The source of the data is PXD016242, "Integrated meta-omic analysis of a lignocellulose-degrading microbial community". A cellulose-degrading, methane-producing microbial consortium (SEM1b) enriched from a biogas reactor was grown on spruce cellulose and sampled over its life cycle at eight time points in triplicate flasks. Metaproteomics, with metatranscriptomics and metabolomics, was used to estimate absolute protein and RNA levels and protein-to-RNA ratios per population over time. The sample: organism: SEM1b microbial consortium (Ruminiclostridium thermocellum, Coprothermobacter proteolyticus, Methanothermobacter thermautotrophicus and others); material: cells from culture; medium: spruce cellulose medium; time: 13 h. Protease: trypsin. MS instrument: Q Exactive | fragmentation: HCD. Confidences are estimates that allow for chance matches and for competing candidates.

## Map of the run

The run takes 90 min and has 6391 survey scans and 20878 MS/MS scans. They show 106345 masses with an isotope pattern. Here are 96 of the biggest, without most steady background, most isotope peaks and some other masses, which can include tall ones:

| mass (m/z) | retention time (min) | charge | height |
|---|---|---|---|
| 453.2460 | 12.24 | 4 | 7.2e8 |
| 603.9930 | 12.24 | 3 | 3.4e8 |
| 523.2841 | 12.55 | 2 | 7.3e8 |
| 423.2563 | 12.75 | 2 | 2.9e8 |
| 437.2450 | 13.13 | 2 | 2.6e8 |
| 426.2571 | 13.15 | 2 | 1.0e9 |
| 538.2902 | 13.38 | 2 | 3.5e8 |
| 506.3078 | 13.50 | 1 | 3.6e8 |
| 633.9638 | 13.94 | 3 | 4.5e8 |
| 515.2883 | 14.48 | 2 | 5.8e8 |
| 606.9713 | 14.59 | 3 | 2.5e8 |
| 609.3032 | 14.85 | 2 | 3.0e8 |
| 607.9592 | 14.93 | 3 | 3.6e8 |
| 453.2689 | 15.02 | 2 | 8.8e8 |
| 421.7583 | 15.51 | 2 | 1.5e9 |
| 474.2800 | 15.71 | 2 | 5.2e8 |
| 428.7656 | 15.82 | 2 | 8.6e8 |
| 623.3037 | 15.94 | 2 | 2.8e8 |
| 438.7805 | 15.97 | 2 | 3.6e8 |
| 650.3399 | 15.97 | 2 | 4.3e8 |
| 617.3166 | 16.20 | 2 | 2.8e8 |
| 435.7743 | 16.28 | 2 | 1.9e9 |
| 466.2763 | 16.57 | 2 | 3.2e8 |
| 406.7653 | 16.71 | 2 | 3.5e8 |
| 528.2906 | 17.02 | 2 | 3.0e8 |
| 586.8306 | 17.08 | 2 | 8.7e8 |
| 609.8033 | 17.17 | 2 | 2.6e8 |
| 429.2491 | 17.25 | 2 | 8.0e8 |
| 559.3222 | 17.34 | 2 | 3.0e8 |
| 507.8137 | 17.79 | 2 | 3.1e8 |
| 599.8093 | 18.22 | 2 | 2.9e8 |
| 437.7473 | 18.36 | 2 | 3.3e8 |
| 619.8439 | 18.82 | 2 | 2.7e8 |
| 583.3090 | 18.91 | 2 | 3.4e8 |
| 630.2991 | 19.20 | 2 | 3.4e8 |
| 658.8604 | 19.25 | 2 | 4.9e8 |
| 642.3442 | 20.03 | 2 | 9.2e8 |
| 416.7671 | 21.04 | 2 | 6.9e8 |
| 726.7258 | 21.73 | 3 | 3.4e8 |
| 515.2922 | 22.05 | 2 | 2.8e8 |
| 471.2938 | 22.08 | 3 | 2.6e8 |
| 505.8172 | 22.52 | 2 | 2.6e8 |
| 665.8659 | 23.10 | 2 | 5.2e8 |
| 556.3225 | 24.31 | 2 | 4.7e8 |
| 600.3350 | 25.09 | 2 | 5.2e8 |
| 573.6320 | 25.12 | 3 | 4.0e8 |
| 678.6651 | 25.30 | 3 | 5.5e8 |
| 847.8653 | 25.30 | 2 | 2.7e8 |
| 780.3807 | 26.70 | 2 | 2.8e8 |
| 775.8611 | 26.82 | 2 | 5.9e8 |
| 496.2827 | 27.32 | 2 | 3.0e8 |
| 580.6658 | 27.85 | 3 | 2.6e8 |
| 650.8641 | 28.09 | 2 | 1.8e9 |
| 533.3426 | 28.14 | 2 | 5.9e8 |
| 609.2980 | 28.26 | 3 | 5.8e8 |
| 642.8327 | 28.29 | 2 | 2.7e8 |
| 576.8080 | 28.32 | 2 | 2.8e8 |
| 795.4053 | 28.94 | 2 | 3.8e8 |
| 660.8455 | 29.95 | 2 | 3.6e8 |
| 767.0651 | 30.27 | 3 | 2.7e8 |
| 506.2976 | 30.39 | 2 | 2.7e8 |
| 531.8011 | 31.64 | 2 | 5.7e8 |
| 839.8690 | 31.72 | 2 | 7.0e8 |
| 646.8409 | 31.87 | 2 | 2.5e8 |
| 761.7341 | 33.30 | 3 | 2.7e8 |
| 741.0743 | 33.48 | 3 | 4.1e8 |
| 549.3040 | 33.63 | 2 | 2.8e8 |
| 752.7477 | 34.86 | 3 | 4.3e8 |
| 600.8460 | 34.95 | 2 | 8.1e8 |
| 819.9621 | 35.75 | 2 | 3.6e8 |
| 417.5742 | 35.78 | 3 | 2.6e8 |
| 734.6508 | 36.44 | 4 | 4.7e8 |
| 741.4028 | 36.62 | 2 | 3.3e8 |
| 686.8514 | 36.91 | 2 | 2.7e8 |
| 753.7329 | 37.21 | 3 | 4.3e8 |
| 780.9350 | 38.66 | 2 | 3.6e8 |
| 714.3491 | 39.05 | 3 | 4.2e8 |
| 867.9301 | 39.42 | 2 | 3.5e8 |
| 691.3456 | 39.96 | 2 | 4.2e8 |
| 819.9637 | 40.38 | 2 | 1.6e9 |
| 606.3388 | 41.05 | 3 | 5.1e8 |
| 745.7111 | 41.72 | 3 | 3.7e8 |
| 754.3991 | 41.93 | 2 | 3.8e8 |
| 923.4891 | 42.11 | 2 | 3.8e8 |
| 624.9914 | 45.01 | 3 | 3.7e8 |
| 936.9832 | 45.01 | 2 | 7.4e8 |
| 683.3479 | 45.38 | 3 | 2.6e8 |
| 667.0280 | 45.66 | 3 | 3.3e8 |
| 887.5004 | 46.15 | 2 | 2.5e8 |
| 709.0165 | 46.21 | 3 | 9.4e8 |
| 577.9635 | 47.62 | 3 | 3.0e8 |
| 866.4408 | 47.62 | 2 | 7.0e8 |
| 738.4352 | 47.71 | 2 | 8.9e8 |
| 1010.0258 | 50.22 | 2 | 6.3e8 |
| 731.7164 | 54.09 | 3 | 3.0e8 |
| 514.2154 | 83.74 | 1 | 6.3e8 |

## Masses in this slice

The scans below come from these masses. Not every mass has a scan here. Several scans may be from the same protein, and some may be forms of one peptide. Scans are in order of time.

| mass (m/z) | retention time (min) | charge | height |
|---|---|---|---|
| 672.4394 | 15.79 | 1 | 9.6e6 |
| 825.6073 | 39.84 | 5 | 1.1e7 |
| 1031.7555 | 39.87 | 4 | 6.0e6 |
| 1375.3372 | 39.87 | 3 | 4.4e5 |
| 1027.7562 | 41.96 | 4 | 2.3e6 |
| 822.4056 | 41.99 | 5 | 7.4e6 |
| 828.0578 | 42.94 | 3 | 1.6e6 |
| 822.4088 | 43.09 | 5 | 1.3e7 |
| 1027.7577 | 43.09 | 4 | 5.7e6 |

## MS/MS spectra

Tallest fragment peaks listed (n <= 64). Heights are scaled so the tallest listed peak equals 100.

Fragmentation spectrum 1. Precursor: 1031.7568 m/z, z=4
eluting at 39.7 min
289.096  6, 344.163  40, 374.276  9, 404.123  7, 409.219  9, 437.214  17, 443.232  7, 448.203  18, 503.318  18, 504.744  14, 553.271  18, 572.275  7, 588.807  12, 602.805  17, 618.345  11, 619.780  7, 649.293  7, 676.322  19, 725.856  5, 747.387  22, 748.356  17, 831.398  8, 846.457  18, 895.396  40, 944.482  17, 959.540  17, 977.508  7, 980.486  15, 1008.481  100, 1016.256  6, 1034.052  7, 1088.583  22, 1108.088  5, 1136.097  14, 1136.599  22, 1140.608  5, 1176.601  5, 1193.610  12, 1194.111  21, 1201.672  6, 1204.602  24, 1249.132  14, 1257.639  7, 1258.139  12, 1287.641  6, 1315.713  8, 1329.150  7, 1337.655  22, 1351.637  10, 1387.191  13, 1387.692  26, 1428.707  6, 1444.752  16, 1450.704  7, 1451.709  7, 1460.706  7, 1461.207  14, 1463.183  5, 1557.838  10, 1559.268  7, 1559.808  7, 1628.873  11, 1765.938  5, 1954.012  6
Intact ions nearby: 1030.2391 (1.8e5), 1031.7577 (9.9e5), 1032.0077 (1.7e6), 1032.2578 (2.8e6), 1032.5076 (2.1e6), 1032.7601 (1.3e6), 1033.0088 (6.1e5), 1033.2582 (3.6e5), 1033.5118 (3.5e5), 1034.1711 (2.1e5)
Peptide call: IGEHPDVM(+15.99)LPVM(+15.99)VC(+57.02)QDGFITSHAIENIELVEDEKVK, 99%
Fragment matches: {"internal C(+57.02)Q": 289.10, "internal PVM(+15.99)": 344.16, "y3": 374.28, "internal C(+57.02)QD": 404.12, "a4": 409.22, "b4": 437.21, "internal PVM(+15.99)V": 443.23, "b8²⁺": 448.20, "y4": 503.32, "b9²⁺": 504.74, "b10²⁺": 553.27, "internal PDVM(+15.99)L": 572.28, "b11²⁺": 602.81, "y5": 618.35, "b6": 649.29, "b12²⁺": 676.32, "b13²⁺": 725.86, "y6": 747.39, "b7": 748.36, "b8-CH4SO": 831.40, "y7": 846.46, "b8": 895.40, "b9-CH4SO": 944.48, "y8": 959.54, "y17²⁺": 977.51, "a9": 980.49, "b9": 1008.48, "y18²⁺": 1034.05, "y9": 1088.58, "y20²⁺": 1136.10, "y20²⁺ 13C": 1136.60, "b11-CH4SO": 1140.61, "a11": 1176.60, "y21²⁺": 1193.61, "y21²⁺ 13C": 1194.11, "y10": 1201.67, "b11": 1204.60, "y22-NH3²⁺": 1249.13, "y22²⁺": 1257.64, "y22²⁺ 13C": 1258.14, "b12-CH4SO": 1287.64, "y11": 1315.71, "y23-NH3²⁺": 1329.15, "y23²⁺": 1337.66, "b12": 1351.64, "y24²⁺": 1387.19, "y24²⁺ 13C": 1387.69, "y25-CH4SO²⁺": 1428.71, "y12": 1444.75, "b13": 1450.70, "y25-H2O²⁺": 1451.71, "y25²⁺": 1460.71, "y25²⁺ 13C": 1461.21, "y13": 1557.84, "y14": 1628.87, "y15": 1765.94, "y17": 1954.01}

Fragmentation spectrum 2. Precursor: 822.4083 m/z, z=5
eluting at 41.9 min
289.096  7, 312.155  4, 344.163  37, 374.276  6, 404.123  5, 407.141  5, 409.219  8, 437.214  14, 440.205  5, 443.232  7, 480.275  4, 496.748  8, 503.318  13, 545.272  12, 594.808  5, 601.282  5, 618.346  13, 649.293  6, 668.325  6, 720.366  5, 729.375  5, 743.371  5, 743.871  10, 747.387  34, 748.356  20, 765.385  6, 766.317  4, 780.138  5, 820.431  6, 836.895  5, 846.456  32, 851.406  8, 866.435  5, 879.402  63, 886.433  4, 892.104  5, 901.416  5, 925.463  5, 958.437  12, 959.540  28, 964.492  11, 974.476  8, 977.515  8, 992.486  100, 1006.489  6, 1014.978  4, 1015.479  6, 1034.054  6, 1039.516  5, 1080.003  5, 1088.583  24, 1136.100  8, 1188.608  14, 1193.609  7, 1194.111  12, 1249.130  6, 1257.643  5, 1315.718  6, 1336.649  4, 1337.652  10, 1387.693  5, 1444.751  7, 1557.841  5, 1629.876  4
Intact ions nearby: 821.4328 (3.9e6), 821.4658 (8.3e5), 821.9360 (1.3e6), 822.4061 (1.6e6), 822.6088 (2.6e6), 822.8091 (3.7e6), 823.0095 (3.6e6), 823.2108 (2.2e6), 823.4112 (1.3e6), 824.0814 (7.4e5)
Against scan 1, the neutral mass is about 15.99 Da lighter. Recurring here: scan 1's y12, y13, y17²⁺, y18²⁺, y20²⁺, y21²⁺, y22²⁺ and y23²⁺. Moved by the same mass, divided by the ion's charge: that scan's b8 to 879.40, b8²⁺ to 440.21, b9 to 992.49, b9²⁺ to 496.75, b10²⁺ to 545.27.
Peptide call: IGEHPDVMLPVM(+15.99)VC(+57.02)QDGFITSHAIENIELVEDEKVK, 99%
Fragment matches: {"internal C(+57.02)Q": 289.10, "internal PDV": 312.16, "internal PVM(+15.99)": 344.16, "y3": 374.28, "internal C(+57.02)QD": 404.12, "internal M(+15.99)VC(+57.02)": 407.14, "a4": 409.22, "b4": 437.21, "b8²⁺": 440.21, "internal PVM(+15.99)V": 443.23, "y8²⁺": 480.28, "b9²⁺": 496.75, "y4": 503.32, "b10²⁺": 545.27, "b11²⁺": 594.81, "y5": 618.35, "b6": 649.29, "b12²⁺": 668.33, "a7": 720.37, "y6-H2O": 729.38, "y6": 747.39, "b7": 748.36, "y7": 846.46, "a8": 851.41, "b8": 879.40, "y23³⁺": 892.10, "y8": 959.54, "a9": 964.49, "b9-H2O": 974.48, "y17²⁺": 977.52, "b9": 992.49, "y18²⁺": 1034.05, "y27³⁺": 1039.52, "y9": 1088.58, "y20²⁺": 1136.10, "b11": 1188.61, "y21²⁺": 1193.61, "y21²⁺ 13C": 1194.11, "y22-NH3²⁺": 1249.13, "y22²⁺": 1257.64, "y11": 1315.72, "y23²⁺": 1337.65, "y12": 1444.75, "y13": 1557.84}

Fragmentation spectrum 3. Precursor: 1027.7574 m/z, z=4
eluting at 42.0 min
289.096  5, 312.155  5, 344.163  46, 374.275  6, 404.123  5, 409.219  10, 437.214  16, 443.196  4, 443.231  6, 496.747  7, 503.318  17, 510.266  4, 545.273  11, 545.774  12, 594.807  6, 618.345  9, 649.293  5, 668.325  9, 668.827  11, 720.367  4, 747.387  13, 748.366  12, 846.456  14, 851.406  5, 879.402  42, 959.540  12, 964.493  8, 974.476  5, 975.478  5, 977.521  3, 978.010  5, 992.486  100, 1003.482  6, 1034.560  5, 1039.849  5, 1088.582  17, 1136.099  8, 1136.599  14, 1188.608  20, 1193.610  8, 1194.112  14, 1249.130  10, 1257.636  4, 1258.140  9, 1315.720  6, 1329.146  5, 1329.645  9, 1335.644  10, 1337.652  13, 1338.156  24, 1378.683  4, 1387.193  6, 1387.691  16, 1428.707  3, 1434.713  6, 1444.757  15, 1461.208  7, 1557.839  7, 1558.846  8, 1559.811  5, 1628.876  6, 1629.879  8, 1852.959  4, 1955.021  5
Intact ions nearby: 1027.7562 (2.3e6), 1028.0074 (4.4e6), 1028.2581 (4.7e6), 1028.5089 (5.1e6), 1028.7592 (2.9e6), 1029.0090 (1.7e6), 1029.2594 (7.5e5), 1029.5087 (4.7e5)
The same neutral mass as scan 2, at another charge and at about the same time. Recurring here: scan 2's y9, y11, y12, y13, y20²⁺, y21²⁺, y22²⁺ and y23²⁺.
Peptide call: IGEHPDVMLPVM(+15.99)VC(+57.02)QDGFITSHAIENIELVEDEKVK, 99%
Fragment matches: {"internal C(+57.02)Q": 289.10, "internal PDV": 312.16, "internal PVM(+15.99)": 344.16, "y3": 374.28, "internal C(+57.02)QD": 404.12, "a4": 409.22, "b4": 437.21, "internal PDVM": 443.20, "internal PVM(+15.99)V": 443.23, "b9²⁺": 496.75, "y4": 503.32, "b10²⁺": 545.27, "b10²⁺ 13C": 545.77, "b11²⁺": 594.81, "y5": 618.35, "b6": 649.29, "b12²⁺": 668.33, "b12²⁺ 13C": 668.83, "a7": 720.37, "y6": 747.39, "b7": 748.37, "y7": 846.46, "a8": 851.41, "b8": 879.40, "y8": 959.54, "a9": 964.49, "b9-H2O": 974.48, "b9-H2O 13C": 975.48, "b9": 992.49, "y9": 1088.58, "y20²⁺": 1136.10, "y20²⁺ 13C": 1136.60, "b11": 1188.61, "y21²⁺": 1193.61, "y21²⁺ 13C": 1194.11, "y22-NH3²⁺": 1249.13, "y22²⁺": 1257.64, "y22²⁺ 13C": 1258.14, "y11": 1315.72, "y23-NH3²⁺": 1329.15, "y23-NH3²⁺ 13C": 1329.65, "b12": 1335.64, "y23²⁺": 1337.65, "y23²⁺ 13C": 1338.16, "y24-NH3²⁺": 1378.68, "y24²⁺": 1387.19, "y24²⁺ 13C": 1387.69, "b13": 1434.71, "y12": 1444.76, "y13": 1557.84, "y13 13C": 1558.85, "y14": 1628.88, "y14 13C": 1629.88, "y16": 1852.96}

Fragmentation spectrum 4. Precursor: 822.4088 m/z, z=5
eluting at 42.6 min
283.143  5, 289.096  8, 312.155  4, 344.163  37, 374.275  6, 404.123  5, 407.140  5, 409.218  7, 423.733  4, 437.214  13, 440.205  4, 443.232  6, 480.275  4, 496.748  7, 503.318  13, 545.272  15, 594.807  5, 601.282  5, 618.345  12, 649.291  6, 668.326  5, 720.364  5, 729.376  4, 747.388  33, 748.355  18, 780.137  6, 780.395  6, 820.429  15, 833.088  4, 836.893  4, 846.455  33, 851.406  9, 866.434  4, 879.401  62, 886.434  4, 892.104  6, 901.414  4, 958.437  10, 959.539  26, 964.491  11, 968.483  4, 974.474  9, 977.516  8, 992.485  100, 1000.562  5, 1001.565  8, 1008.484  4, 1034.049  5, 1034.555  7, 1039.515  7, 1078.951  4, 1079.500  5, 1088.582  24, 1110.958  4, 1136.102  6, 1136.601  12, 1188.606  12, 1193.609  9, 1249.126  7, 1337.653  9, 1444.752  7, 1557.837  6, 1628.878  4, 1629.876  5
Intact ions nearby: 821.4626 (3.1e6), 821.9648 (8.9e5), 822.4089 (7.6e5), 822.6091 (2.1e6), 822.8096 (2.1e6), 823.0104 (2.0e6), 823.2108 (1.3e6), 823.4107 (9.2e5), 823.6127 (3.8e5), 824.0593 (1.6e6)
Same precursor as scan 2. Shared peaks include that scan's y13, y17²⁺, y18²⁺, y20²⁺, y21²⁺, y23²⁺, y23³⁺ and y27³⁺.
Peptide call: IGEHPDVMLPVM(+15.99)VC(+57.02)QDGFITSHAIENIELVEDEKVK, 99%
Fragment matches: {"internal C(+57.02)Q": 289.10, "internal PDV": 312.16, "internal PVM(+15.99)": 344.16, "y3": 374.28, "internal C(+57.02)QD": 404.12, "internal M(+15.99)VC(+57.02)": 407.14, "a4": 409.22, "y7²⁺": 423.73, "b4": 437.21, "b8²⁺": 440.21, "internal PVM(+15.99)V": 443.23, "y8²⁺": 480.28, "b9²⁺": 496.75, "y4": 503.32, "b10²⁺": 545.27, "b11²⁺": 594.81, "y5": 618.35, "b6": 649.29, "b12²⁺": 668.33, "a7": 720.36, "y6-H2O": 729.38, "y6": 747.39, "b7": 748.36, "y7": 846.46, "a8": 851.41, "b8": 879.40, "y23³⁺": 892.10, "y8": 959.54, "a9": 964.49, "b9-H2O": 974.47, "y17²⁺": 977.52, "b9": 992.49, "y18²⁺": 1034.05, "y18²⁺ 13C": 1034.56, "y27³⁺": 1039.52, "y9": 1088.58, "y20²⁺": 1136.10, "y20²⁺ 13C": 1136.60, "b11": 1188.61, "y21²⁺": 1193.61, "y22-NH3²⁺": 1249.13, "y23²⁺": 1337.65, "y12": 1444.75, "y13": 1557.84, "y14": 1628.88, "y14 13C": 1629.88}

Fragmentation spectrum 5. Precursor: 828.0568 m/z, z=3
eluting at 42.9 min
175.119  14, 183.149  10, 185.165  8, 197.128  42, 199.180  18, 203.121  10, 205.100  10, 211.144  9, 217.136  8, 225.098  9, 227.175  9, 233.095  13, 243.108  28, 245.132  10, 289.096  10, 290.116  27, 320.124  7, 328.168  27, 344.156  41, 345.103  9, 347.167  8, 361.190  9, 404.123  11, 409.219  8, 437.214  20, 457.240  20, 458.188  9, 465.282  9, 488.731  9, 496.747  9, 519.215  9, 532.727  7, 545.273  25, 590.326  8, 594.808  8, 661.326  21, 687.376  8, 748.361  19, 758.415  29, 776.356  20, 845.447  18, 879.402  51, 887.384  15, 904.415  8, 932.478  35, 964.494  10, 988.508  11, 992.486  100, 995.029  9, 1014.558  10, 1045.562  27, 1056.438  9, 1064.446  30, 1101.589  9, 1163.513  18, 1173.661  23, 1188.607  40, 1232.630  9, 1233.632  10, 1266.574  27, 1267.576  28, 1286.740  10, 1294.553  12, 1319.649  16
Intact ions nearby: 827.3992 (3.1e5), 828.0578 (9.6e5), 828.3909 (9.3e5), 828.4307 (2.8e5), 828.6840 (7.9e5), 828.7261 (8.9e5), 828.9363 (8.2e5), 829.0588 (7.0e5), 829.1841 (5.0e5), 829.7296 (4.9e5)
Against scan 3, the neutral mass is about 1625.85 Da lighter. Recurring here: that scan's b4, b7, b8, b9, b9²⁺, b10²⁺, b11 and b11²⁺.
Peptide call: IGEHPDVMLPVMVC(+57.02)QDGFITSH, 99%
Fragment matches: {"internal LP-CO": 183.15, "internal PV": 197.13, "internal LP": 211.14, "internal ML-CO": 217.14, "y2-H2O": 225.10, "y2": 243.11, "internal ML": 245.13, "internal C(+57.02)Q": 289.10, "internal DGF": 320.12, "internal PVM": 328.17, "y3": 344.16, "internal C(+57.02)QD": 404.12, "a4": 409.22, "b4": 437.21, "y4": 457.24, "b9²⁺": 496.75, "y9²⁺": 532.73, "b10²⁺": 545.27, "b11²⁺": 594.81, "y6": 661.33, "b7": 748.36, "y7": 776.36, "b8": 879.40, "y8-NH3": 887.38, "y8": 904.42, "a9": 964.49, "b9": 992.49, "y9": 1064.45, "y10": 1163.51, "b11": 1188.61, "y11": 1294.55, "b12": 1319.65}

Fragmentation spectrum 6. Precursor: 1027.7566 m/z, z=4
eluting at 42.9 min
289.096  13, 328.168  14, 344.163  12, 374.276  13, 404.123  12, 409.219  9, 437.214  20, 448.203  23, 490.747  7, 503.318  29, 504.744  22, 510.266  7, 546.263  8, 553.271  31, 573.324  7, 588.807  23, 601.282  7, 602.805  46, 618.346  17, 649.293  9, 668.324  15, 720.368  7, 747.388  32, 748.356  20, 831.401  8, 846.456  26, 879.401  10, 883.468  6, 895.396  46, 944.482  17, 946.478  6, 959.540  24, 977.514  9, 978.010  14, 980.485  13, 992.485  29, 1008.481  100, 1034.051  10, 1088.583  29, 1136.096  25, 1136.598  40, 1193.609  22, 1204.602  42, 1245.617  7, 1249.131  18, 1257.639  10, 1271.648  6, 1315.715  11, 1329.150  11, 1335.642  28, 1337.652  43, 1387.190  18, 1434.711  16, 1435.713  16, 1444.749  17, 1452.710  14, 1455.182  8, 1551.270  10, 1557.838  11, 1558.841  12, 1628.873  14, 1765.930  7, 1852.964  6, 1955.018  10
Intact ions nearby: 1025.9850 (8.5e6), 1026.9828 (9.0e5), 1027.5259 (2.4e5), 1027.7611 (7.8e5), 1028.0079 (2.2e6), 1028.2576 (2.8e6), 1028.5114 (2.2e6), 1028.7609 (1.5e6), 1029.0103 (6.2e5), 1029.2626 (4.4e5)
Same precursor as scan 3. A modification may sit on another residue here, which would move the fragments between the two sites. Shared peaks include scan 3's y13, y14, y16, y20²⁺, y21²⁺, y22²⁺, y23²⁺ and y24²⁺.
Peptide call: IGEHPDVM(+15.99)LPVMVC(+57.02)QDGFITSHAIENIELVEDEKVK, 99%
Fragment matches: {"internal C(+57.02)Q": 289.10, "internal PVM": 328.17, "y3": 374.28, "internal C(+57.02)QD": 404.12, "a4": 409.22, "b4": 437.21, "b8²⁺": 448.20, "y4": 503.32, "b9²⁺": 504.74, "b10²⁺": 553.27, "b11²⁺": 602.81, "y5": 618.35, "b6": 649.29, "b12²⁺": 668.32, "a7": 720.37, "y6": 747.39, "b7": 748.36, "b8-CH4SO": 831.40, "y7": 846.46, "y15²⁺": 883.47, "b8": 895.40, "b9-CH4SO": 944.48, "y8": 959.54, "y17²⁺": 977.51, "y17²⁺ 13C": 978.01, "a9": 980.49, "b9": 1008.48, "y18²⁺": 1034.05, "y9": 1088.58, "y20²⁺": 1136.10, "y20²⁺ 13C": 1136.60, "y21²⁺": 1193.61, "b11": 1204.60, "y22-NH3²⁺": 1249.13, "y22²⁺": 1257.64, "b12-CH4SO": 1271.65, "y11": 1315.72, "y23-NH3²⁺": 1329.15, "b12": 1335.64, "y23²⁺": 1337.65, "y24²⁺": 1387.19, "b13": 1434.71, "b13 13C": 1435.71, "y12": 1444.75, "y25²⁺": 1452.71, "y13": 1557.84, "y13 13C": 1558.84, "y14": 1628.87, "y15": 1765.93, "y16": 1852.96}

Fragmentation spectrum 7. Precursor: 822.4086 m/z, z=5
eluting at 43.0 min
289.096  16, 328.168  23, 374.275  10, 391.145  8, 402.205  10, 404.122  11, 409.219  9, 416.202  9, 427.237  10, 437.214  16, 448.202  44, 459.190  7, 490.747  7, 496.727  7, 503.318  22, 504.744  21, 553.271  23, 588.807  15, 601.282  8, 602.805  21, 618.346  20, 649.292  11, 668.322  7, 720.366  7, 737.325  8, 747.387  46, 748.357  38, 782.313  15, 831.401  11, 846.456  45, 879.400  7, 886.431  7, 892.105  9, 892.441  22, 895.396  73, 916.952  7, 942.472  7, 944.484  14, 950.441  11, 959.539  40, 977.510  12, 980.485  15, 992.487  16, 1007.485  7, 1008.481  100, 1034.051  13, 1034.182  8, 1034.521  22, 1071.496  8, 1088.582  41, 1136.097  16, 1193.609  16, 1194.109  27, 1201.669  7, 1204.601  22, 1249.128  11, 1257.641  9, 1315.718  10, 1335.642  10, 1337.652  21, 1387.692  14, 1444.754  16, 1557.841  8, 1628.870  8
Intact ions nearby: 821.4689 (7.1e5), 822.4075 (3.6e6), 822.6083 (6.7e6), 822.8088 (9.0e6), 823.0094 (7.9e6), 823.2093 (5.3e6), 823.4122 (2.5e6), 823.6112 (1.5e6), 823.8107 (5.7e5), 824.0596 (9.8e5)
Same precursor as scan 4 and at about the same time. A modification may sit on another residue here, which would move the fragments between the two sites. The peaks in common include that scan's y13, y14, y17²⁺, y18²⁺, y20²⁺, y21²⁺, y23²⁺ and y23³⁺.
Peptide call: IGEHPDVM(+15.99)LPVMVC(+57.02)QDGFITSHAIENIELVEDEKVK, 99%
Fragment matches: {"internal C(+57.02)Q": 289.10, "internal PVM": 328.17, "y3": 374.28, "internal MVC(+57.02)": 391.15, "internal C(+57.02)QD": 404.12, "a4": 409.22, "internal PVMV": 427.24, "b4": 437.21, "b8²⁺": 448.20, "internal PDVM(+15.99)": 459.19, "y4": 503.32, "b9²⁺": 504.74, "b10²⁺": 553.27, "b11²⁺": 602.81, "y5": 618.35, "b6": 649.29, "b12²⁺": 668.32, "a7": 720.37, "y6": 747.39, "b7": 748.36, "b8-CH4SO": 831.40, "y7": 846.46, "y23³⁺": 892.11, "y23³⁺ 13C": 892.44, "b8": 895.40, "b9-CH4SO": 944.48, "y8": 959.54, "y17²⁺": 977.51, "a9": 980.49, "b27³⁺": 1007.49, "b9": 1008.48, "y18²⁺": 1034.05, "y27³⁺": 1034.18, "y27³⁺ 13C": 1034.52, "y9": 1088.58, "y20²⁺": 1136.10, "y21²⁺": 1193.61, "y21²⁺ 13C": 1194.11, "y10": 1201.67, "b11": 1204.60, "y22-NH3²⁺": 1249.13, "y22²⁺": 1257.64, "y11": 1315.72, "b12": 1335.64, "y23²⁺": 1337.65, "y12": 1444.75, "y13": 1557.84, "y14": 1628.87}

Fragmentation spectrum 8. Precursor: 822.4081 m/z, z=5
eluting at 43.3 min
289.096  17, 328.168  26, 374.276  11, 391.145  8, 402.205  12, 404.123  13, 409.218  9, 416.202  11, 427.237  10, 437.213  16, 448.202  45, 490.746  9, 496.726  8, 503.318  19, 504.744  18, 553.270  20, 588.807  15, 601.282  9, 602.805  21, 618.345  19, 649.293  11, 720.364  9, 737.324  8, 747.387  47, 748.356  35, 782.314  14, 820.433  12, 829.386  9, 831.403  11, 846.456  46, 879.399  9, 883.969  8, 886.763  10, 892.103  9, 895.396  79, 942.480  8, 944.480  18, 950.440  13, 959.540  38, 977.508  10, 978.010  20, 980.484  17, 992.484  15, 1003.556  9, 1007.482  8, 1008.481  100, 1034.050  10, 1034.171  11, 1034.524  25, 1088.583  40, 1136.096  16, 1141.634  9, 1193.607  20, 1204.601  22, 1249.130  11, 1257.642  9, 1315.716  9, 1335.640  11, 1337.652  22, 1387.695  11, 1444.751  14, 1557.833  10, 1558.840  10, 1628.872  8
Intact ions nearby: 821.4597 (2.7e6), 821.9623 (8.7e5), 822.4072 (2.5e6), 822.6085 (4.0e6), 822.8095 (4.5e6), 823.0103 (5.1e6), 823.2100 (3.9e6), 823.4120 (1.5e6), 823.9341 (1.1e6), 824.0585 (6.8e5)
The same precursor as scan 2. A modification may sit on another residue here, which would move the fragments between the two sites. Recurring here: that scan's y13, y17²⁺, y18²⁺, y20²⁺, y21²⁺, y22²⁺, y23²⁺ and y23³⁺.
Peptide call: IGEHPDVM(+15.99)LPVMVC(+57.02)QDGFITSHAIENIELVEDEKVK, 99%
Fragment matches: {"internal C(+57.02)Q": 289.10, "internal PVM": 328.17, "y3": 374.28, "internal MVC(+57.02)": 391.15, "internal C(+57.02)QD": 404.12, "a4": 409.22, "internal PVMV": 427.24, "b4": 437.21, "b8²⁺": 448.20, "y4": 503.32, "b9²⁺": 504.74, "b10²⁺": 553.27, "b11²⁺": 602.81, "y5": 618.35, "b6": 649.29, "a7": 720.36, "y6": 747.39, "b7": 748.36, "b8-CH4SO": 831.40, "y7": 846.46, "y23³⁺": 892.10, "b8": 895.40, "b9-CH4SO": 944.48, "y8": 959.54, "y17²⁺": 977.51, "y17²⁺ 13C": 978.01, "a9": 980.48, "b27³⁺": 1007.48, "b9": 1008.48, "y18²⁺": 1034.05, "y9": 1088.58, "y20²⁺": 1136.10, "y21²⁺": 1193.61, "b11": 1204.60, "y22-NH3²⁺": 1249.13, "y22²⁺": 1257.64, "y11": 1315.72, "b12": 1335.64, "y23²⁺": 1337.65, "y12": 1444.75, "y13": 1557.83, "y13 13C": 1558.84, "y14": 1628.87}

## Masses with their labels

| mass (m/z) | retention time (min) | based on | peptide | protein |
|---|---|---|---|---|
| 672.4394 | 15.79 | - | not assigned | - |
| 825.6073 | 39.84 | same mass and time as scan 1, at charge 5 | IGEHPDVM(+15.99)LPVM(+15.99)VC(+57.02)QDGFITSHAIENIELVEDEKVK | Pyruvate flavodoxin/ferredoxin oxidoreductase domain protein (A3DI15) |
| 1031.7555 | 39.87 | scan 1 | IGEHPDVM(+15.99)LPVM(+15.99)VC(+57.02)QDGFITSHAIENIELVEDEKVK | Pyruvate flavodoxin/ferredoxin oxidoreductase domain protein (A3DI15) |
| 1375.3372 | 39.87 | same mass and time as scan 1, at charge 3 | IGEHPDVM(+15.99)LPVM(+15.99)VC(+57.02)QDGFITSHAIENIELVEDEKVK | Pyruvate flavodoxin/ferredoxin oxidoreductase domain protein (A3DI15) |
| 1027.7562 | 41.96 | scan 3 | IGEHPDVMLPVM(+15.99)VC(+57.02)QDGFITSHAIENIELVEDEKVK | Pyruvate flavodoxin/ferredoxin oxidoreductase domain protein (A3DI15) |
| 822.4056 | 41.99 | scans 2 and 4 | IGEHPDVMLPVM(+15.99)VC(+57.02)QDGFITSHAIENIELVEDEKVK | Pyruvate flavodoxin/ferredoxin oxidoreductase domain protein (A3DI15) |
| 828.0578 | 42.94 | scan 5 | IGEHPDVMLPVMVC(+57.02)QDGFITSH | Pyruvate flavodoxin/ferredoxin oxidoreductase domain protein (A3DI15) |
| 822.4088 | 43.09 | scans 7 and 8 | IGEHPDVM(+15.99)LPVMVC(+57.02)QDGFITSHAIENIELVEDEKVK | Pyruvate flavodoxin/ferredoxin oxidoreductase domain protein (A3DI15) |
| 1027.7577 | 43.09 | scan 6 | IGEHPDVM(+15.99)LPVMVC(+57.02)QDGFITSHAIENIELVEDEKVK | Pyruvate flavodoxin/ferredoxin oxidoreductase domain protein (A3DI15) |

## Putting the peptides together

- Scans 1, 2, 3, 4, 5, 6, 7 and 8: 2 peptides of Pyruvate flavodoxin/ferredoxin oxidoreductase domain protein (Cthe_2392, A3DI15, Acetivibrio thermocellus). These scans cover residues 153-188 of its 394 residues.